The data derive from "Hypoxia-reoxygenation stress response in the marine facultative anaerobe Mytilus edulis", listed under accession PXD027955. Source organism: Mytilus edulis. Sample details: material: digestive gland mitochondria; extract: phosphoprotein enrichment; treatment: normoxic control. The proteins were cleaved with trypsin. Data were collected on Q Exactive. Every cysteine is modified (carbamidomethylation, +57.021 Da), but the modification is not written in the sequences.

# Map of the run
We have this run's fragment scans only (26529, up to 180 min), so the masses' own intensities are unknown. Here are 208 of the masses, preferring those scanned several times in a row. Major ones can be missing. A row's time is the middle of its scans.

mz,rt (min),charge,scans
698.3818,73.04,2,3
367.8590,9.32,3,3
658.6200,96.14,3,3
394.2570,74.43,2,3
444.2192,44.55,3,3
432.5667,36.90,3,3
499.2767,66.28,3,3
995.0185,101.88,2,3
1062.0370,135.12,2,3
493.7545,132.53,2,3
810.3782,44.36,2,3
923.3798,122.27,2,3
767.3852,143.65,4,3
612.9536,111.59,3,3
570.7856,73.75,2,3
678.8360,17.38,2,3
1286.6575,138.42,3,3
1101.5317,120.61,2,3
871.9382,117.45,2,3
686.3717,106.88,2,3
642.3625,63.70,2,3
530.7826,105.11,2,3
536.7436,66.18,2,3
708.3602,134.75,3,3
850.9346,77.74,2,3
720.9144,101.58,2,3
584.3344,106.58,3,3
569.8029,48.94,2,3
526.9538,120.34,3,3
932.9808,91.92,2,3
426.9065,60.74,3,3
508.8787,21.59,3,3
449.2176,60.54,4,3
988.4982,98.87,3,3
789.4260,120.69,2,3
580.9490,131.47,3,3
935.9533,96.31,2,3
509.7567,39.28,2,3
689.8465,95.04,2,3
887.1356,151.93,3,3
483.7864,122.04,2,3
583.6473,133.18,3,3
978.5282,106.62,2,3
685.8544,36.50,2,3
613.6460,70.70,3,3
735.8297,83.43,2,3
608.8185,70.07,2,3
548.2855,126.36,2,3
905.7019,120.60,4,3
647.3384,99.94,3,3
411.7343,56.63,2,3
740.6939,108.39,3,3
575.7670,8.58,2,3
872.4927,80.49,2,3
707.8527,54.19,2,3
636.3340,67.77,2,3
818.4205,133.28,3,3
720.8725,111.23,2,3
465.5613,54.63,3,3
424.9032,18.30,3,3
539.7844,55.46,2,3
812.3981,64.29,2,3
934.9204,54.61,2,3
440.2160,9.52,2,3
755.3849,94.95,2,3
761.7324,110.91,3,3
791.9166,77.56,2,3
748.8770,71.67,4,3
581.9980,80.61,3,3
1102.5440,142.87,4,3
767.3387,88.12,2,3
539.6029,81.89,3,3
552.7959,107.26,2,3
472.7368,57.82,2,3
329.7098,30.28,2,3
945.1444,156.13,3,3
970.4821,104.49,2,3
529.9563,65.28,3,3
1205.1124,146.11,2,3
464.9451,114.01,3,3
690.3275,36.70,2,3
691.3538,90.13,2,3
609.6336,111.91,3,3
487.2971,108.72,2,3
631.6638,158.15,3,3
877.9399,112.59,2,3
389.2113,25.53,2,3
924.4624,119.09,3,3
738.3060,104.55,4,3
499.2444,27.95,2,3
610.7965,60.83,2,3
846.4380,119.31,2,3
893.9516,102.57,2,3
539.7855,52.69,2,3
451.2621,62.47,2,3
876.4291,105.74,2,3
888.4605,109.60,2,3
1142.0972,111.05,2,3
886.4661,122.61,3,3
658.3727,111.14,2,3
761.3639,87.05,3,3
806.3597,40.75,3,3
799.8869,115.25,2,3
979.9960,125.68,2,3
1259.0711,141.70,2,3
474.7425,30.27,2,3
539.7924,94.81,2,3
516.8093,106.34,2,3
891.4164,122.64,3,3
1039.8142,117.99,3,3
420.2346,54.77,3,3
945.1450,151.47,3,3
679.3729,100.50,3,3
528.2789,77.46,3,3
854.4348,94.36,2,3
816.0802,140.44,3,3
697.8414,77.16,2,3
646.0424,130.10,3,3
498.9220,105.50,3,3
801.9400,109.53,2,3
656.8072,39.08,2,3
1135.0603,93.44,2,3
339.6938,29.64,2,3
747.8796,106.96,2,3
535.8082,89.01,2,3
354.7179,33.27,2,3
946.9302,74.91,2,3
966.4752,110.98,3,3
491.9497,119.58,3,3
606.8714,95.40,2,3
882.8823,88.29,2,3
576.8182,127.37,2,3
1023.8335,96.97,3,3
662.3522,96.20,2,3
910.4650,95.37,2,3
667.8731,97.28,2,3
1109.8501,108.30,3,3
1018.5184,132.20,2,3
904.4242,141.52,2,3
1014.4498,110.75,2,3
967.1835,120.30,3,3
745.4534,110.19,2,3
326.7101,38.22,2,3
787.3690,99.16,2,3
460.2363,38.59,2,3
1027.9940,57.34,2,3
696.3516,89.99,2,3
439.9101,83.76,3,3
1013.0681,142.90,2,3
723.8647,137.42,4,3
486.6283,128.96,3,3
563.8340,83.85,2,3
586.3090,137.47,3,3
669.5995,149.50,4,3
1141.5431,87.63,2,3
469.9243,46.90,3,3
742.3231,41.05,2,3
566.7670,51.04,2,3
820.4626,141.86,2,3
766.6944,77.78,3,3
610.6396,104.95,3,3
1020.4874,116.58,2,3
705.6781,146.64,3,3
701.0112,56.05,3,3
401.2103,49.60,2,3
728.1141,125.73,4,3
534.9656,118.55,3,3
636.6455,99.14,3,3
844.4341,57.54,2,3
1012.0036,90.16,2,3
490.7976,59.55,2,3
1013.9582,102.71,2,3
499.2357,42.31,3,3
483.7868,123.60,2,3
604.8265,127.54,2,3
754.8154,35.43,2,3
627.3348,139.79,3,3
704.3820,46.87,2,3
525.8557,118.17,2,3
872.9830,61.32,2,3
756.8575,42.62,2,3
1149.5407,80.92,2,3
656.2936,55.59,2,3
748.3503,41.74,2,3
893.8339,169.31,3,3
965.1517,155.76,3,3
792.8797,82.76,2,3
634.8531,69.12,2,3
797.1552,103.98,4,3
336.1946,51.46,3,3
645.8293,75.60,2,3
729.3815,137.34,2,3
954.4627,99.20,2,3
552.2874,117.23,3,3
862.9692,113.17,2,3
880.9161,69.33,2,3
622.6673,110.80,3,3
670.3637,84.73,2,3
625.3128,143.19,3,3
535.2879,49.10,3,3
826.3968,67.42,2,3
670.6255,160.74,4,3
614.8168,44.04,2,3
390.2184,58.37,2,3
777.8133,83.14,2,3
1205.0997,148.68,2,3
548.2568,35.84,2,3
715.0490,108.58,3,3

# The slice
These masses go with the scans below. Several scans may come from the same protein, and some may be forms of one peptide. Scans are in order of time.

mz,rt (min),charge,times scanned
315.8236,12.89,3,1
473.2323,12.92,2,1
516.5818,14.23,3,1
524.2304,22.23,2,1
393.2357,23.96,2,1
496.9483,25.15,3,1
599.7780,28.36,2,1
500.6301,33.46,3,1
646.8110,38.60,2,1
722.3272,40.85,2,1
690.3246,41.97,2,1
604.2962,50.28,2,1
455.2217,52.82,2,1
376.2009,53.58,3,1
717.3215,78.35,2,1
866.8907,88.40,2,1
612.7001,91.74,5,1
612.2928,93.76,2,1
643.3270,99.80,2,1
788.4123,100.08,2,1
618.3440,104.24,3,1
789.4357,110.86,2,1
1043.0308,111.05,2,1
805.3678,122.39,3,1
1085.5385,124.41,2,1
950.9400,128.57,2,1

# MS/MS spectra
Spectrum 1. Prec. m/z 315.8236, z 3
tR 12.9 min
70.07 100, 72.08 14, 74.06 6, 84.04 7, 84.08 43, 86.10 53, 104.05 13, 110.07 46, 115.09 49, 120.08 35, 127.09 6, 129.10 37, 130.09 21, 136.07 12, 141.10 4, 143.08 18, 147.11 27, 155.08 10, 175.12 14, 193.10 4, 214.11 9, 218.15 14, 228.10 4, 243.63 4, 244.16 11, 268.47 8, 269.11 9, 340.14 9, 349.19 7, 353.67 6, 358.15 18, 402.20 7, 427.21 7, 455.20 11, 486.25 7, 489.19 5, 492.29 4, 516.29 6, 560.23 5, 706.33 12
Call: AAPGYHMAK, 0.99
Source protein: Alpha-1,4 glucan phosphorylase (MEDL_3812, A0A8S3PZL0)
Peak identities: 147.11 y1+, 74.06 y1++, 218.15 y2+, 349.19 y3+, 486.25 y4+, 243.63 y4++, 706.33 y6+, 353.67 y6++, 402.20 y7++, 268.47 y7+++, 143.08 b2+, 129.10 y1-H2O+, 130.09 y1-NH3+, 115.09 a2+, 127.09 internal PG-CO, 155.08 internal PG, 269.11 internal HM, 340.14 internal HMA, 358.15 internal GYH, 455.20 internal PGYH, 489.19 internal GYHM, 70.07 immonium P, 84.08 immonium K-NH3, 104.05 immonium M, 110.07 immonium H, 136.07 immonium Y

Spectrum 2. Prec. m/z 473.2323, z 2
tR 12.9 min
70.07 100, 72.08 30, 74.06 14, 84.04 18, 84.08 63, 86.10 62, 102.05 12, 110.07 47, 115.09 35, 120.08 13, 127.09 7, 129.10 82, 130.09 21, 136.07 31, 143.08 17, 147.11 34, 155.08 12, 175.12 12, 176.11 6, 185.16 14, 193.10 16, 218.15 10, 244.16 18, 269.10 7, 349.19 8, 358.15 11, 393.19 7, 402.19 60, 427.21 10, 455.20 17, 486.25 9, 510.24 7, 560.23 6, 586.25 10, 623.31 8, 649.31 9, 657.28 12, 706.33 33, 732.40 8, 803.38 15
The same neutral mass as scan 1, in a different charge state and at about the same time. The peaks in common include scan 1's b2+, y1+, y2+, y3+, y4+, y6+ and y7++.
Call: AAPGYHMAK, 0.99
Source protein: Alpha-1,4 glucan phosphorylase (MEDL_3812, A0A8S3PZL0)
Peak identities: 147.11 y1+, 218.15 y2+, 349.19 y3+, 486.25 y4+, 649.31 y5+, 706.33 y6+, 803.38 y7+, 402.19 y7++, 143.08 b2+, 129.10 y1-H2O+, 130.09 y1-NH3+, 115.09 a2+, 127.09 internal PG-CO, 155.08 internal PG, 269.10 internal HM, 358.15 internal GYH, 455.20 internal PGYH, 657.28 internal PGYHMA, 70.07 immonium P, 84.08 immonium K-NH3, 110.07 immonium H, 136.07 immonium Y

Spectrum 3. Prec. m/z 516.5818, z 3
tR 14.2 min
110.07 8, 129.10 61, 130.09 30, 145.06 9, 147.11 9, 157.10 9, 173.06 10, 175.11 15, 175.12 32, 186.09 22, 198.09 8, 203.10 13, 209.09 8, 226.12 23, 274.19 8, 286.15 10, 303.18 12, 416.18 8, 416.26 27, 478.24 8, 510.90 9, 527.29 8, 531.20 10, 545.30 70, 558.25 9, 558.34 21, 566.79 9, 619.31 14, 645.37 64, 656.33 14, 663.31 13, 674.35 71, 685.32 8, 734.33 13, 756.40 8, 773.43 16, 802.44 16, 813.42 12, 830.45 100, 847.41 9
Call: DGDKDTNKEELQR, 0.99
Source protein: Adenosine kinase (MEDL_45306, A0A8S3TLZ7)
Peak identities: 175.12 y1+, 303.18 y2+, 416.26 y3+, 545.30 y4+, 674.35 y5+, 802.44 y6+, 566.79 y9++, 478.24 y12+++, 173.06 b2+, 416.18 b4+, 531.20 b5+, 286.15 y2-NH3+, 527.29 y4-H2O+, 656.33 y5-H2O+, 145.06 a2+, 510.90 precursor-NH3+++

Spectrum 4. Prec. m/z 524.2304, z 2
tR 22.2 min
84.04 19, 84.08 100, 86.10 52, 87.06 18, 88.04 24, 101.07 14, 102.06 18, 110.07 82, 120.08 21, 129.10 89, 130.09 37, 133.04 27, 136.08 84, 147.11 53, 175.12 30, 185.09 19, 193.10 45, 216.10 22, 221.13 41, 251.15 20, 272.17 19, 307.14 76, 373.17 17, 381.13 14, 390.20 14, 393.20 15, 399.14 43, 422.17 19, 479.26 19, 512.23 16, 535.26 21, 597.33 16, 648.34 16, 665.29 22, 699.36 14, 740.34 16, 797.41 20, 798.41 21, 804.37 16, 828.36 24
Call: NEDDAIQDK, 0.90
Source protein: SLC13A2_3_5 (MEDL_1255, A0A8S3PP97)
Peak identities: 147.11 y1+, 390.20 y3+, 804.37 y7+, 129.10 y1-H2O+, 130.09 y1-NH3+, 373.17 y3-NH3+, 87.06 a1+, 216.10 a2+, 84.04 immonium E-H2O, 84.08 immonium K-NH3, 86.10 immonium L/I, 88.04 immonium D, 101.07 immonium Q, 102.06 immonium E
Probably co-isolated: CTHILDCK, charge 2, m/z 523.74; its peaks: 307.14 y2+, 399.14 b3+, 422.17 y3+, 512.23 b4+, 535.26 y4+, 648.34 y5+, 740.34 b6+

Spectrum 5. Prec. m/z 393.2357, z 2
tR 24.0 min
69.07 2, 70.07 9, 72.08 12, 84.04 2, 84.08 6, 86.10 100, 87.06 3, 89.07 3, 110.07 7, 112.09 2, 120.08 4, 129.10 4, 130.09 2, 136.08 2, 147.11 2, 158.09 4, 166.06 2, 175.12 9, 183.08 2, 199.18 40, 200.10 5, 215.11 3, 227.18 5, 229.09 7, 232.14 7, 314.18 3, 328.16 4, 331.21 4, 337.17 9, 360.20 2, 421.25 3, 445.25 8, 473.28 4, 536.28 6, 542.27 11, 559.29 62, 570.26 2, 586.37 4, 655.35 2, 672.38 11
Call: LINNVGR, 0.98
Source protein: Alpha-1,4 glucan phosphorylase (MEDL_3812, A0A8S3PZL0)
Peak identities: 175.12 y1+, 232.14 y2+, 331.21 y3+, 445.25 y4+, 559.29 y5+, 672.38 y6+, 227.18 b2+, 158.09 y1-NH3+, 215.11 y2-NH3+, 314.18 y3-NH3+, 542.27 y5-NH3+, 655.35 y6-NH3+, 199.18 a2+, 229.09 internal NN, 328.16 internal NNV, 72.08 immonium V, 86.10 immonium L/I, 87.06 immonium N, 112.09 immonium R-NH3

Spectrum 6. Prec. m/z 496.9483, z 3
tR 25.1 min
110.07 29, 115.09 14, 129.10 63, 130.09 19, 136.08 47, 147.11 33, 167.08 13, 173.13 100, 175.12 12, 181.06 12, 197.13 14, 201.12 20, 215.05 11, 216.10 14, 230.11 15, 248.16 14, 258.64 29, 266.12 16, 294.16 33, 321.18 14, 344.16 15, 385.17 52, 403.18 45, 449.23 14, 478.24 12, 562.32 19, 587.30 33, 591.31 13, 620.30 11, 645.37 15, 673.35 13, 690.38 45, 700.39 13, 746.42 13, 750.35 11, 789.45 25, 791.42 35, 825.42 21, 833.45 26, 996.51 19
Call: HQHIAIVSQQVTK, 0.98
Source protein: STXBP1 (MEDL_53419, A0A8S3UIT7)
Peak identities: 147.11 y1+, 248.16 y2+, 690.38 y6+, 789.45 y7+, 266.12 b2+, 403.18 b3+, 258.64 b4++, 587.30 b5+, 294.16 b5++, 700.39 b6+, 129.10 y1-H2O+, 130.09 y1-NH3+, 673.35 y6-NH3+, 385.17 b3-H2O+, 173.13 internal VT-CO, 201.12 internal VT, 216.10 internal SQ, 344.16 internal SQQ, 110.07 immonium H

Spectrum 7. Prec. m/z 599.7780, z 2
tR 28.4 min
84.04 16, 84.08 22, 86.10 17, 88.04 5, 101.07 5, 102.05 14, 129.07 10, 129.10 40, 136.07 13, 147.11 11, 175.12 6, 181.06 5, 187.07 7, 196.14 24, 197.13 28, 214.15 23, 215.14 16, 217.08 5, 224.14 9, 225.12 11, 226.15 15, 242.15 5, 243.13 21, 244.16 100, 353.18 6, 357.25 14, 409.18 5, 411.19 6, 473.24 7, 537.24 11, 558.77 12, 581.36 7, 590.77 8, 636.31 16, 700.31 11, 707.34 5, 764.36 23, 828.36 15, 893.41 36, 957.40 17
Call: QIEGAYQM(ox)SR, 0.99
Source protein: STXBP1 (MEDL_53419, A0A8S3UIT7)
Peak identities: 175.12 y1+, 409.18 y3+, 537.24 y4+, 700.31 y5+, 828.36 y7+, 957.40 y8+, 242.15 b2+, 473.24 y4-CH4SO+, 636.31 y5-CH4SO+, 707.34 y6-CH4SO+, 764.36 y7-CH4SO+, 893.41 y8-CH4SO+, 224.14 b2-H2O+, 225.12 b2-NH3+, 353.18 b3-H2O+, 411.19 b4-NH3+, 101.07 a1+, 214.15 a2+, 590.77 precursor-H2O++, 84.04 immonium E-H2O, 86.10 immonium L/I, 102.05 immonium E, 136.07 immonium Y

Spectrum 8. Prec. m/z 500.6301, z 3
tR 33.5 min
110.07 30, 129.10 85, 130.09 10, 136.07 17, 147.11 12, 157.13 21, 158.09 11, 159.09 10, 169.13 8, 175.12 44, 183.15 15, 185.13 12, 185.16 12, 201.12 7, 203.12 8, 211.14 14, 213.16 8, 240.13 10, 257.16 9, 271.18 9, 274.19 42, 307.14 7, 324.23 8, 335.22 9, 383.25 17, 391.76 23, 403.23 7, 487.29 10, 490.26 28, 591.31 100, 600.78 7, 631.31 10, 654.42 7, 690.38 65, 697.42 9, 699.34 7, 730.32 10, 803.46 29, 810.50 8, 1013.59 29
Call: KTEKPLLVTSEVR, 0.99
Source protein: Adenosine kinase (MEDL_45306, A0A8S3TLZ7)
Peak identities: 175.12 y1+, 274.19 y2+, 403.23 y3+, 490.26 y4+, 591.31 y5+, 690.38 y6+, 803.46 y7+, 1013.59 y9+, 487.29 b4+, 697.42 b6+, 810.50 b7+, 158.09 y1-NH3+, 257.16 y2-NH3+, 183.15 internal PL-CO, 185.16 internal LV-CO, 201.12 internal VT, 211.14 internal PL, 213.16 internal LV, 324.23 internal PLL

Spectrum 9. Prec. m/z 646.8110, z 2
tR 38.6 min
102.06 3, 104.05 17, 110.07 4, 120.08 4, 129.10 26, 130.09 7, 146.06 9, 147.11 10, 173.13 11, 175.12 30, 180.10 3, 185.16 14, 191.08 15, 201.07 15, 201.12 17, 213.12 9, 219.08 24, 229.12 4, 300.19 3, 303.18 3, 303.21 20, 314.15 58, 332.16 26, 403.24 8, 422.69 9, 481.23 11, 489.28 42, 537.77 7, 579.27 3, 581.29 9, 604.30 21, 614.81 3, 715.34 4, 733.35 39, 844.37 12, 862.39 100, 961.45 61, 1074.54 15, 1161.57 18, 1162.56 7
Call: MSLVEEDGEKR, 0.99
Source protein: Alpha-1,4 glucan phosphorylase (MEDL_3812, A0A8S3PZL0)
Peak identities: 175.12 y1+, 303.21 y2+, 489.28 y4+, 604.30 y5+, 733.35 y6+, 862.39 y7+, 961.45 y8+, 481.23 y8++, 1074.54 y9+, 537.77 y9++, 1161.57 y10+, 581.29 y10++, 219.08 b2+, 332.16 b3+, 715.34 y6-H2O+, 844.37 y7-H2O+, 422.69 y7-H2O++, 201.07 b2-H2O+, 314.15 b3-H2O+, 191.08 a2+, 173.13 internal SL-CO, 201.12 internal SL, 229.12 internal VE, 300.19 internal SLV, 102.06 immonium E, 104.05 immonium M

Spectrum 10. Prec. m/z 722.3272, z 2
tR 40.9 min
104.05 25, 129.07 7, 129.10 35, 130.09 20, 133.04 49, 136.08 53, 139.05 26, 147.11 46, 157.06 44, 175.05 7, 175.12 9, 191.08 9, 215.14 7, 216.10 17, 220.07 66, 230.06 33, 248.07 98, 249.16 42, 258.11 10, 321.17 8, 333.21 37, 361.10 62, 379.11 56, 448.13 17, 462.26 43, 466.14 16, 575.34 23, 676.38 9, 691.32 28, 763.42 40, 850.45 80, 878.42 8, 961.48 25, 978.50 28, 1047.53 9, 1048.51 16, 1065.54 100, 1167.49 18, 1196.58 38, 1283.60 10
Call: CSMSQSSTIESVK, 0.99
Source protein: Reverse transcriptase domain-containing protein (MEDL_39493, A0A8S3SXN3)
Peak identities: 147.11 y1+, 333.21 y3+, 462.26 y4+, 575.34 y5+, 676.38 y6+, 763.42 y7+, 850.45 y8+, 978.50 y9+, 1065.54 y10+, 1196.58 y11+, 1283.60 y12+, 248.07 b2+, 379.11 b3+, 466.14 b4+, 129.10 y1-H2O+, 130.09 y1-NH3+, 961.48 y9-NH3+, 1047.53 y10-H2O+, 1048.51 y10-NH3+, 230.06 b2-H2O+, 361.10 b3-H2O+, 448.13 b4-H2O+, 133.04 a1+, 220.07 a2+, 215.14 internal TI, 216.10 internal SQ, 104.05 immonium M

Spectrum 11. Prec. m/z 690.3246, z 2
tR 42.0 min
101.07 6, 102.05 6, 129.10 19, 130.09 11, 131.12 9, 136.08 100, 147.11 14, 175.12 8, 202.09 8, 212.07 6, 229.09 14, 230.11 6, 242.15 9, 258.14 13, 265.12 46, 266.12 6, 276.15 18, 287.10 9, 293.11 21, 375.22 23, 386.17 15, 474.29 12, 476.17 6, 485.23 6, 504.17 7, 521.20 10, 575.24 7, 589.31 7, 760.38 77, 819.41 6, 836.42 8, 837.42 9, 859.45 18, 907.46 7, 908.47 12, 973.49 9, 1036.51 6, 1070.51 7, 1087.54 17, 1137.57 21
Call: YENNVGNDVVEK, 0.99
Source protein: STXBP1 (MEDL_53419, A0A8S3UIT7)
Peak identities: 147.11 y1+, 276.15 y2+, 375.22 y3+, 474.29 y4+, 589.31 y5+, 760.38 y7+, 859.45 y8+, 973.49 y9+, 1087.54 y10+, 293.11 b2+, 521.20 b4+, 129.10 y1-H2O+, 130.09 y1-NH3+, 258.14 y2-H2O+, 1070.51 y10-NH3+, 504.17 b4-NH3+, 265.12 a2+, 229.09 internal NN, 287.10 internal GND, 386.17 internal VGND, 102.05 immonium E, 136.08 immonium Y

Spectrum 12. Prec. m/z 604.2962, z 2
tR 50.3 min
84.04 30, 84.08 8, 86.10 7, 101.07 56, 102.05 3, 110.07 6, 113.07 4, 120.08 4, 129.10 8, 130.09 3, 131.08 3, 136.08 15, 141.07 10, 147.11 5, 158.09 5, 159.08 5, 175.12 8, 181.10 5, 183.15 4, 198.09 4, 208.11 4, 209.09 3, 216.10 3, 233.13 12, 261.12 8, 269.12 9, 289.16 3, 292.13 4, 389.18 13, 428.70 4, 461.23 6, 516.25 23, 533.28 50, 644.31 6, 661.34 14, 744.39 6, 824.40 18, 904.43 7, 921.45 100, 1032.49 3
Call: ASQPYQPFNR, 0.99
Source protein: STXBP1 (MEDL_53419, A0A8S3UIT7)
Peak identities: 175.12 y1+, 289.16 y2+, 533.28 y4+, 661.34 y5+, 824.40 y6+, 921.45 y7+, 461.23 y7++, 159.08 b2+, 158.09 y1-NH3+, 516.25 y4-NH3+, 644.31 y5-NH3+, 904.43 y7-NH3+, 1032.49 y8-NH3+, 141.07 b2-H2O+, 269.12 b3-H2O+, 131.08 a2+, 198.09 internal SQ-H2O, 216.10 internal SQ, 233.13 internal PY-CO, 261.12 internal PY, 292.13 internal YQ, 389.18 internal QPY, 84.04 immonium Q-NH3, 101.07 immonium Q, 120.08 immonium F, 136.08 immonium Y

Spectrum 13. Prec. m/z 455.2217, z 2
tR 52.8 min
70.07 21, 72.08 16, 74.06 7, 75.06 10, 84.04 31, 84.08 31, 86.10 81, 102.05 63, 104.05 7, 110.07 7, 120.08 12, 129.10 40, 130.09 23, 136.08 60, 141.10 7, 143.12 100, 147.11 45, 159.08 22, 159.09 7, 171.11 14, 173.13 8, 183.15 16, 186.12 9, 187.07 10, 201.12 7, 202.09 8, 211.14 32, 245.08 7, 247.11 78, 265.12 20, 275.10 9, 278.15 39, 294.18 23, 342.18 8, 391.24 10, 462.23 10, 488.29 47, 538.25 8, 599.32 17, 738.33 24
Call: GIAEDEFK picked at isotope +1, 0.85 or EYEPLMK, 0.10
Source protein: SLC13A2_3_5 (MEDL_1255, A0A8S3PP97)
Peak identities for the first candidate: 147.11 y1+, 294.18 y2+, 538.25 y4+, 738.33 y6+, 171.11 b2+, 129.10 y1-H2O+, 130.09 y1-NH3+, 143.12 a2+, 84.04 immonium E-H2O, 84.08 immonium K-NH3, 86.10 immonium L/I, 102.05 immonium E, 120.08 immonium F

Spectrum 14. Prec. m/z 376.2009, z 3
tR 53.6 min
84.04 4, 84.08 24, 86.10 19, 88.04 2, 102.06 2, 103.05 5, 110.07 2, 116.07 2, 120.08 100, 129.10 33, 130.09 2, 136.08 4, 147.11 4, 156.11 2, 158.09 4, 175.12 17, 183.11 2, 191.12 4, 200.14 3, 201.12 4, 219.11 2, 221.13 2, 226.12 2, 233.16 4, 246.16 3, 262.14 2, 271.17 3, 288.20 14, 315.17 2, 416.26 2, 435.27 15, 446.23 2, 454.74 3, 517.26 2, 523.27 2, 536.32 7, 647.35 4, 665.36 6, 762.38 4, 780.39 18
Call: FAKDETFLR, 0.99
Source protein: Alpha-1,4 glucan phosphorylase (MEDL_3812, A0A8S3PZL0)
Peak identities: 175.12 y1+, 288.20 y2+, 435.27 y3+, 536.32 y4+, 665.36 y5+, 780.39 y6+, 454.74 y7++, 219.11 b2+, 158.09 y1-NH3+, 271.17 y2-NH3+, 647.35 y5-H2O+, 762.38 y6-H2O+, 446.23 y7-NH3++, 191.12 a2+, 200.14 internal AK, 315.17 internal AKD, 84.04 immonium E-H2O, 84.08 immonium K-NH3, 86.10 immonium L/I, 88.04 immonium D, 102.06 immonium E, 120.08 immonium F

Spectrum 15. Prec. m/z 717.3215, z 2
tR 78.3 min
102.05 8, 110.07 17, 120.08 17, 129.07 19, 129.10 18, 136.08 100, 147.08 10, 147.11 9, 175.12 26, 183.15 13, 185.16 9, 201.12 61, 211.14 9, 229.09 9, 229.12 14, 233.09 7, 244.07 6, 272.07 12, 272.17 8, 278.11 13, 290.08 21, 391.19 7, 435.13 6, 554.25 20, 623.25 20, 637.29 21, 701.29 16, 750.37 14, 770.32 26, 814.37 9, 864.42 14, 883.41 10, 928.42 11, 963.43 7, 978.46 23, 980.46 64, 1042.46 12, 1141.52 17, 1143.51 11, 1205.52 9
Call: DIYNNIM(ox)YTDR, 0.99
Source protein: Alpha-1,4 glucan phosphorylase (MEDL_3812, A0A8S3PZL0)
Peak identities: 175.12 y1+, 391.19 y3+, 554.25 y4+, 701.29 y5+, 814.37 y6+, 928.42 y7+, 1042.46 y8+, 1205.52 y9+, 229.12 b2+, 637.29 y5-CH4SO+, 750.37 y6-CH4SO+, 864.42 y7-CH4SO+, 978.46 y8-CH4SO+, 1141.52 y9-CH4SO+, 201.12 a2+, 136.08 immonium Y

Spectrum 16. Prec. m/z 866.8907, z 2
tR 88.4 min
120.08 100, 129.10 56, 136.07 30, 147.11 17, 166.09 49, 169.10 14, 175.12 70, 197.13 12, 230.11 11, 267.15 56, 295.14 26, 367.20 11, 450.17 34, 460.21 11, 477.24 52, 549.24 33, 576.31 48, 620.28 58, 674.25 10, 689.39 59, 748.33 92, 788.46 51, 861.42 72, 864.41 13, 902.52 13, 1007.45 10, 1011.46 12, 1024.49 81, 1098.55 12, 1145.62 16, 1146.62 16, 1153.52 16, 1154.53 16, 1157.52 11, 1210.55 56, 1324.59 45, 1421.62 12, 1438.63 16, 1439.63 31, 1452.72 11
Call: FFNNGEYIQAVCDR, 0.99
Source protein: Alpha-1,4 glucan phosphorylase (MEDL_3812, A0A8S3PZL0)
Peak identities: 175.12 y1+, 450.17 y3+, 549.24 y4+, 620.28 y5+, 748.33 y6+, 861.42 y7+, 1024.49 y8+, 1153.52 y9+, 1210.55 y10+, 1324.59 y11+, 1438.63 y12+, 295.14 b2+, 1007.45 y8-NH3+, 1421.62 y12-NH3+, 267.15 a2+, 120.08 immonium F, 136.07 immonium Y, 1154.53 y9+ M+1

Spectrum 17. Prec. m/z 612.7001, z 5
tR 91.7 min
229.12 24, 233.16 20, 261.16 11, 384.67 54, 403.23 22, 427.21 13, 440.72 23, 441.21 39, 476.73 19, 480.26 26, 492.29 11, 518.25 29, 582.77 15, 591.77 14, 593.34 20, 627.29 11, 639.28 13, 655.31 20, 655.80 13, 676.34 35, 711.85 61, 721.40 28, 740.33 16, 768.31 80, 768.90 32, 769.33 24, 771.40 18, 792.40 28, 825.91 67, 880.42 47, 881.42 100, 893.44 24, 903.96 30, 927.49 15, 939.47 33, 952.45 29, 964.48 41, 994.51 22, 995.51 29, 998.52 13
Call: HRSEEEIATEAGVDLASLRDPQHDLDR, 0.99
Source protein: Cytochrome b-c1 complex subunit Rieske, mitochondrial (MEDL_60167, A0A8S3V1V5)
Peak identities: 403.23 y3+, 655.31 y5+, 880.42 y7+, 440.72 y7++, 676.34 y11++, 711.85 y12++, 825.91 y14++, 903.96 y16++, 939.47 y17++, 639.28 b5+, 384.67 b6++, 441.21 b7++, 952.45 b8+, 476.73 b8++, 591.77 b10++, 627.29 b11++, 655.80 b12++, 582.77 b10-H2O++, 229.12 internal DL

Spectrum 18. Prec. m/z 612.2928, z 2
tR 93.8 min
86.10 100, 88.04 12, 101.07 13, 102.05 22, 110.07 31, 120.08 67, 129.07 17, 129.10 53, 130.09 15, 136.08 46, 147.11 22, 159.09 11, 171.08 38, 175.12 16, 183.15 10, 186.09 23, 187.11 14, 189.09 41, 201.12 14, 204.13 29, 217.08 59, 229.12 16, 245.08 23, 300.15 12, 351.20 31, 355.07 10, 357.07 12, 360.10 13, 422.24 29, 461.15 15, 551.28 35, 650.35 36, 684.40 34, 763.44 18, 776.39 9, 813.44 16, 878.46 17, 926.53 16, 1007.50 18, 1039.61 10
Call: TDEDLVEAFGK, 0.99
Source protein: Reverse transcriptase domain-containing protein (MEDL_39493, A0A8S3SXN3)
Peak identities: 147.11 y1+, 204.13 y2+, 351.20 y3+, 422.24 y4+, 551.28 y5+, 650.35 y6+, 763.44 y7+, 878.46 y8+, 1007.50 y9+, 217.08 b2+, 461.15 b4+, 129.10 y1-H2O+, 130.09 y1-NH3+, 187.11 y2-NH3+, 189.09 a2+, 201.12 internal DL-CO, 229.12 internal DL, 245.08 internal DE, 300.15 internal VEA, 360.10 internal DED, 86.10 immonium L/I, 88.04 immonium D, 102.05 immonium E, 120.08 immonium F

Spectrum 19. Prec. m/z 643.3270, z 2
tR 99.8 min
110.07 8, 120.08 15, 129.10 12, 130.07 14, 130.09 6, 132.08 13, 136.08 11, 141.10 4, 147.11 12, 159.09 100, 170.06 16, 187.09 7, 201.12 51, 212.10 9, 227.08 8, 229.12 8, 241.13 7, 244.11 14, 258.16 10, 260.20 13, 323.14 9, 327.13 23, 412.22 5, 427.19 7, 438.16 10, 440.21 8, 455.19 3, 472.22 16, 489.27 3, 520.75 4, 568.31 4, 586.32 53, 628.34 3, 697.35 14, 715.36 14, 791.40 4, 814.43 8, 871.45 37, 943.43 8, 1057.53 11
Call: DIWGVEPNDIK, 0.99
Source protein: Alpha-1,4 glucan phosphorylase (MEDL_3812, A0A8S3PZL0)
Peak identities: 147.11 y1+, 260.20 y2+, 489.27 y4+, 586.32 y5+, 715.36 y6+, 814.43 y7+, 871.45 y8+, 1057.53 y9+, 229.12 b2+, 472.22 b4+, 129.10 y1-H2O+, 130.09 y1-NH3+, 568.31 y5-H2O+, 697.35 y6-H2O+, 520.75 y9-NH3++, 201.12 a2+, 212.10 internal PN, 244.11 internal WG, 327.13 internal PND, 440.21 internal VEPN, 159.09 immonium W

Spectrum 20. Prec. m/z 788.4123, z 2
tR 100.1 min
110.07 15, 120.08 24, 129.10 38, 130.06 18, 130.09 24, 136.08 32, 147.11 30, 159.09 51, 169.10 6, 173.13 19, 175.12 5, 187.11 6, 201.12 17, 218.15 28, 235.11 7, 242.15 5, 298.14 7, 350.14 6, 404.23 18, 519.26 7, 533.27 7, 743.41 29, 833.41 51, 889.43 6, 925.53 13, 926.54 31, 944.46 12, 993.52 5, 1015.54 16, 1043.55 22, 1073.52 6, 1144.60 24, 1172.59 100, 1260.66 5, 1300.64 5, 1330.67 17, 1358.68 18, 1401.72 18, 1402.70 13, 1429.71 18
Call: VSEVFRDPLEWAK, 0.99
Source protein: Alpha-1,4 glucan phosphorylase (MEDL_3812, A0A8S3PZL0)
Peak identities: 147.11 y1+, 218.15 y2+, 404.23 y3+, 533.27 y4+, 743.41 y6+, 1260.66 y10+, 187.11 b2+, 833.41 b7+, 1043.55 b9+, 1172.59 b10+, 1358.68 b11+, 1429.71 b12+, 129.10 y1-H2O+, 130.09 y1-NH3+, 201.12 y2-NH3+, 169.10 b2-H2O+, 298.14 b3-H2O+, 1144.60 a10+, 1330.67 a11+, 1401.72 a12+, 120.08 immonium F, 159.09 immonium W

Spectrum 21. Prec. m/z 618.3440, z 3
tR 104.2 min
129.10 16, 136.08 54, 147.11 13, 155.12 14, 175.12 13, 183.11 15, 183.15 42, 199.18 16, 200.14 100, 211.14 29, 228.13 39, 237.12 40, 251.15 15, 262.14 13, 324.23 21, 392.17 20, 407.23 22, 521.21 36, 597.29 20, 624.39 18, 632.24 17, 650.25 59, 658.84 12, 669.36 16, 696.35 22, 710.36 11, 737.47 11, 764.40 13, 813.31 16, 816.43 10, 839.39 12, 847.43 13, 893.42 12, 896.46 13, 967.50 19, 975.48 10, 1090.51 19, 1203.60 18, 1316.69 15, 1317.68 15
Call: NIVPILLDQHITAYDK, 0.99
Source protein: STXBP1 (MEDL_53419, A0A8S3UIT7)
Peak identities: 147.11 y1+, 262.14 y2+, 597.29 y5+, 710.36 y6+, 847.43 y7+, 975.48 y8+, 1090.51 y9+, 1203.60 y10+, 1316.69 y11+, 658.84 y11++, 228.13 b2+, 129.10 y1-H2O+, 407.23 b4-NH3+, 200.14 a2+, 183.15 internal PI-CO, 211.14 internal PI, 251.15 internal HI, 324.23 internal PIL, 136.08 immonium Y, 1317.68 y11+ M+1

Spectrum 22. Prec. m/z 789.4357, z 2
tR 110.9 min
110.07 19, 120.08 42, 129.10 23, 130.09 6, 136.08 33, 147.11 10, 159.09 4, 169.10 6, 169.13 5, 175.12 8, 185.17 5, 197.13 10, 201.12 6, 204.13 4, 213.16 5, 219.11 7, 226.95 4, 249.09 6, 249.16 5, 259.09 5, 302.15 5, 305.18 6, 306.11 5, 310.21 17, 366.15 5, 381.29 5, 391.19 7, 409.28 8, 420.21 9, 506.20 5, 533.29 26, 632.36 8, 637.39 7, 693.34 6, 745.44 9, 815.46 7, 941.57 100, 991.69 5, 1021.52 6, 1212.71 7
Call: FAM(ox)TGIPVLVLDTGK, 0.99
Source protein: WH1 domain-containing protein (MEDL_30877, A0A8S3SFY1)
Peak identities: 147.11 y1+, 204.13 y2+, 305.18 y3+, 420.21 y4+, 533.29 y5+, 632.36 y6+, 745.44 y7+, 941.57 y9+, 1212.71 y12+, 219.11 b2+, 366.15 b3+, 129.10 y1-H2O+, 130.09 y1-NH3+, 302.15 b3-CH4SO+, 506.20 b5-H2O+, 169.13 internal PV-CO, 185.17 internal VL-CO, 197.13 internal PV, 213.16 internal VL, 249.09 internal M(ox)T, 306.11 internal M(ox)TG, 310.21 internal IPV, 409.28 internal PVLV, 637.39 internal PVLVLD, 120.08 immonium F

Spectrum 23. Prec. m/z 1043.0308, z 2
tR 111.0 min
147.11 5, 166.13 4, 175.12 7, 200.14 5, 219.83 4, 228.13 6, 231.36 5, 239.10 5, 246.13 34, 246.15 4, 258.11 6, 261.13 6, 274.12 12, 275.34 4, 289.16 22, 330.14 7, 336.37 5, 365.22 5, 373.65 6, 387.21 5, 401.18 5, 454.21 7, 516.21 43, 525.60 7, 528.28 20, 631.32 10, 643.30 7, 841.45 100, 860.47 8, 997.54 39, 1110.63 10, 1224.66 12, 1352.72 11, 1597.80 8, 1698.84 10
Call: CIITNMQNLGVPIVQDGGR, 0.99
Source protein: STXBP1 (MEDL_53419, A0A8S3UIT7)
Peak identities: 175.12 y1+, 289.16 y3+, 631.32 y6+, 841.45 y8+, 997.54 y10+, 1224.66 y12+, 1352.72 y13+, 1597.80 y15+, 1698.84 y16+, 274.12 b2+, 387.21 b3+, 246.13 a2+, 200.14 internal NL-CO, 228.13 internal NL

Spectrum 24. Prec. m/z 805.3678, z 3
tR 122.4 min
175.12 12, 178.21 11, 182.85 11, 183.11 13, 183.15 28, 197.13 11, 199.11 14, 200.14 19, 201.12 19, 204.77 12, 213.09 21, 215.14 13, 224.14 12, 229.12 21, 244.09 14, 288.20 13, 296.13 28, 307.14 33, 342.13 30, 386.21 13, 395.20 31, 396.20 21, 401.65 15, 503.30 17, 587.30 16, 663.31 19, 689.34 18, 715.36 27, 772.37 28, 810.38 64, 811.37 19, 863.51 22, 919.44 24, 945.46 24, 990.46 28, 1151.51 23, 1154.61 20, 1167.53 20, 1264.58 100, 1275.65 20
Call: SAHVFFTEACPDELFNELCK, 0.99
Source protein: STXBP1 (MEDL_53419, A0A8S3UIT7)
Peak identities: 307.14 y2+, 663.31 y5+, 810.38 y6+, 1167.53 y9+, 1264.58 y10+, 296.13 b3+, 395.20 b4+, 689.34 b6+, 919.44 b8+, 990.46 b9+, 772.37 b7-H2O+, 213.09 internal PD, 244.09 internal NE, 342.13 internal PDE

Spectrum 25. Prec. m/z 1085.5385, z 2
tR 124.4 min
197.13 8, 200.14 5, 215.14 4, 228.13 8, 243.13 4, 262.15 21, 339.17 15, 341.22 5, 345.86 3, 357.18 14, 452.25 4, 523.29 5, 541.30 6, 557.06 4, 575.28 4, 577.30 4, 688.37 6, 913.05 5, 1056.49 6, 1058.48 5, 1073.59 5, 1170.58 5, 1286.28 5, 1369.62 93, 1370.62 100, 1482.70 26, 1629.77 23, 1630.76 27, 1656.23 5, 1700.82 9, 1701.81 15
Call: EINIAFLPSESQTYSLDSR, 0.99
Source protein: STXBP1 (MEDL_53419, A0A8S3UIT7)
Peak identities: 262.15 y2+, 577.30 y5+, 1056.49 y9+, 1369.62 y12+, 1482.70 y13+, 1629.77 y14+, 1700.82 y15+, 243.13 b2+, 357.18 b3+, 541.30 b5+, 688.37 b6+, 339.17 b3-H2O+, 452.25 b4-H2O+, 523.29 b5-H2O+, 215.14 a2+, 200.14 internal IN-CO, 228.13 internal IN, 341.22 internal INI, 1370.62 y12+ M+1

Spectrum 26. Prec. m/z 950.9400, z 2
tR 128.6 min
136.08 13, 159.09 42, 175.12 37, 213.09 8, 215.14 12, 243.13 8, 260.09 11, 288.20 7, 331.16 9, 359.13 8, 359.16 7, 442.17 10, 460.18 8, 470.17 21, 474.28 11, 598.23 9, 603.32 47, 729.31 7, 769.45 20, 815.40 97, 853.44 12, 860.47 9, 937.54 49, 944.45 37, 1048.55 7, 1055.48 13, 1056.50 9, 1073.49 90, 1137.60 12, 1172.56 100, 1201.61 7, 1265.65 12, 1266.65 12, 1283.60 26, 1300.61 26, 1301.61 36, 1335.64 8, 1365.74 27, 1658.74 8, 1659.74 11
Call: IEN(deam)GWQVEEPDEWLR, 0.99
Source protein: Alpha-1,4 glucan phosphorylase (MEDL_3812, A0A8S3PZL0)
Peak identities: 175.12 y1+, 288.20 y2+, 474.28 y3+, 603.32 y4+, 815.40 y6+, 1073.49 y8+, 1172.56 y9+, 1300.61 y10+, 1658.74 y13+, 243.13 b2+, 729.31 b6+, 1055.48 y8-H2O+, 1283.60 y10-NH3+, 215.14 a2+, 213.09 internal PD, 359.13 internal N(deam)GW, 159.09 immonium W, 1301.61 y10+ M+1, 1659.74 y13+ M+1

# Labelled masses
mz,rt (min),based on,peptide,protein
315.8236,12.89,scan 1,AAPGYHMAK,"Alpha-1,4 glucan phosphorylase (A0A8S3PZL0)"
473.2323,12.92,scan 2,AAPGYHMAK,"Alpha-1,4 glucan phosphorylase (A0A8S3PZL0)"
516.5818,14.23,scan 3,DGDKDTNKEELQR,Adenosine kinase (A0A8S3TLZ7)
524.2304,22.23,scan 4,NEDDAIQDK,SLC13A2_3_5 (A0A8S3PP97)
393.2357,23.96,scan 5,LINNVGR,"Alpha-1,4 glucan phosphorylase (A0A8S3PZL0)"
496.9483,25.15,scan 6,HQHIAIVSQQVTK,STXBP1 (A0A8S3UIT7)
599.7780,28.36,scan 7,QIEGAYQM(ox)SR,STXBP1 (A0A8S3UIT7)
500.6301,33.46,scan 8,KTEKPLLVTSEVR,Adenosine kinase (A0A8S3TLZ7)
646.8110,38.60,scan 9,MSLVEEDGEKR,"Alpha-1,4 glucan phosphorylase (A0A8S3PZL0)"
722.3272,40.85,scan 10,CSMSQSSTIESVK,Reverse transcriptase domain-containing protein (A0A8S3SXN3)
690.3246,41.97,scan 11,YENNVGNDVVEK,STXBP1 (A0A8S3UIT7)
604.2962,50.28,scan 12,ASQPYQPFNR,STXBP1 (A0A8S3UIT7)
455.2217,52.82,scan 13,GIAEDEFK picked at isotope +1,SLC13A2_3_5 (A0A8S3PP97)
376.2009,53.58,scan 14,FAKDETFLR,"Alpha-1,4 glucan phosphorylase (A0A8S3PZL0)"
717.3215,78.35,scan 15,DIYNNIM(ox)YTDR,"Alpha-1,4 glucan phosphorylase (A0A8S3PZL0)"
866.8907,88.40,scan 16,FFNNGEYIQAVCDR,"Alpha-1,4 glucan phosphorylase (A0A8S3PZL0)"
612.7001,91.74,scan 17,HRSEEEIATEAGVDLASLRDPQHDLDR,"Cytochrome b-c1 complex subunit Rieske, mitochondrial (A0A8S3V1V5)"
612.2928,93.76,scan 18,TDEDLVEAFGK,Reverse transcriptase domain-containing protein (A0A8S3SXN3)
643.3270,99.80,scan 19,DIWGVEPNDIK,"Alpha-1,4 glucan phosphorylase (A0A8S3PZL0)"
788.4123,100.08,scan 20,VSEVFRDPLEWAK,"Alpha-1,4 glucan phosphorylase (A0A8S3PZL0)"
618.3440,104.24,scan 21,NIVPILLDQHITAYDK,STXBP1 (A0A8S3UIT7)
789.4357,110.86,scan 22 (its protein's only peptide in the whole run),FAM(ox)TGIPVLVLDTGK,WH1 domain-containing protein (A0A8S3SFY1) (rests on one peptide)
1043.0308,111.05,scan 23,CIITNMQNLGVPIVQDGGR,STXBP1 (A0A8S3UIT7)
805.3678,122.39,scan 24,SAHVFFTEACPDELFNELCK,STXBP1 (A0A8S3UIT7)
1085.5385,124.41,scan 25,EINIAFLPSESQTYSLDSR,STXBP1 (A0A8S3UIT7)
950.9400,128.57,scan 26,IEN(deam)GWQVEEPDEWLR,"Alpha-1,4 glucan phosphorylase (A0A8S3PZL0)"

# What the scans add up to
- Scans 1, 2, 5, 9, 14, 15, 16, 19, 20 and 26: 9 peptides of Alpha-1,4 glucan phosphorylase (MEDL_3812, A0A8S3PZL0). These scans cover residues 172-186, 237-250, 419-429, 515-523, 600-608, 613-619, 751-761, 778-790 and 814-824 of its 844 residues.
- Scans 3 and 8: 2 peptides of Adenosine kinase (MEDL_45306, A0A8S3TLZ7). These scans cover residues 411-423 and 477-489 of its 521 residues.
- Scans 4 and 13: 2 peptides of SLC13A2_3_5 (MEDL_1255, A0A8S3PP97). These scans cover residues 195-203 and 273-280 of its 643 residues.
- Scans 6, 7, 11, 12, 21, 23, 24 and 25: 8 peptides of STXBP1 (MEDL_53419, A0A8S3UIT7). These scans cover residues 98-117, 129-147, 263-274, 290-302, 386-401, 441-459, 462-471 and 474-483 of its 596 residues.
- Scans 10 and 18: 2 peptides of Reverse transcriptase domain-containing protein (MEDL_39493, A0A8S3SXN3). These scans cover residues 142-154 and 236-246 of its 508 residues.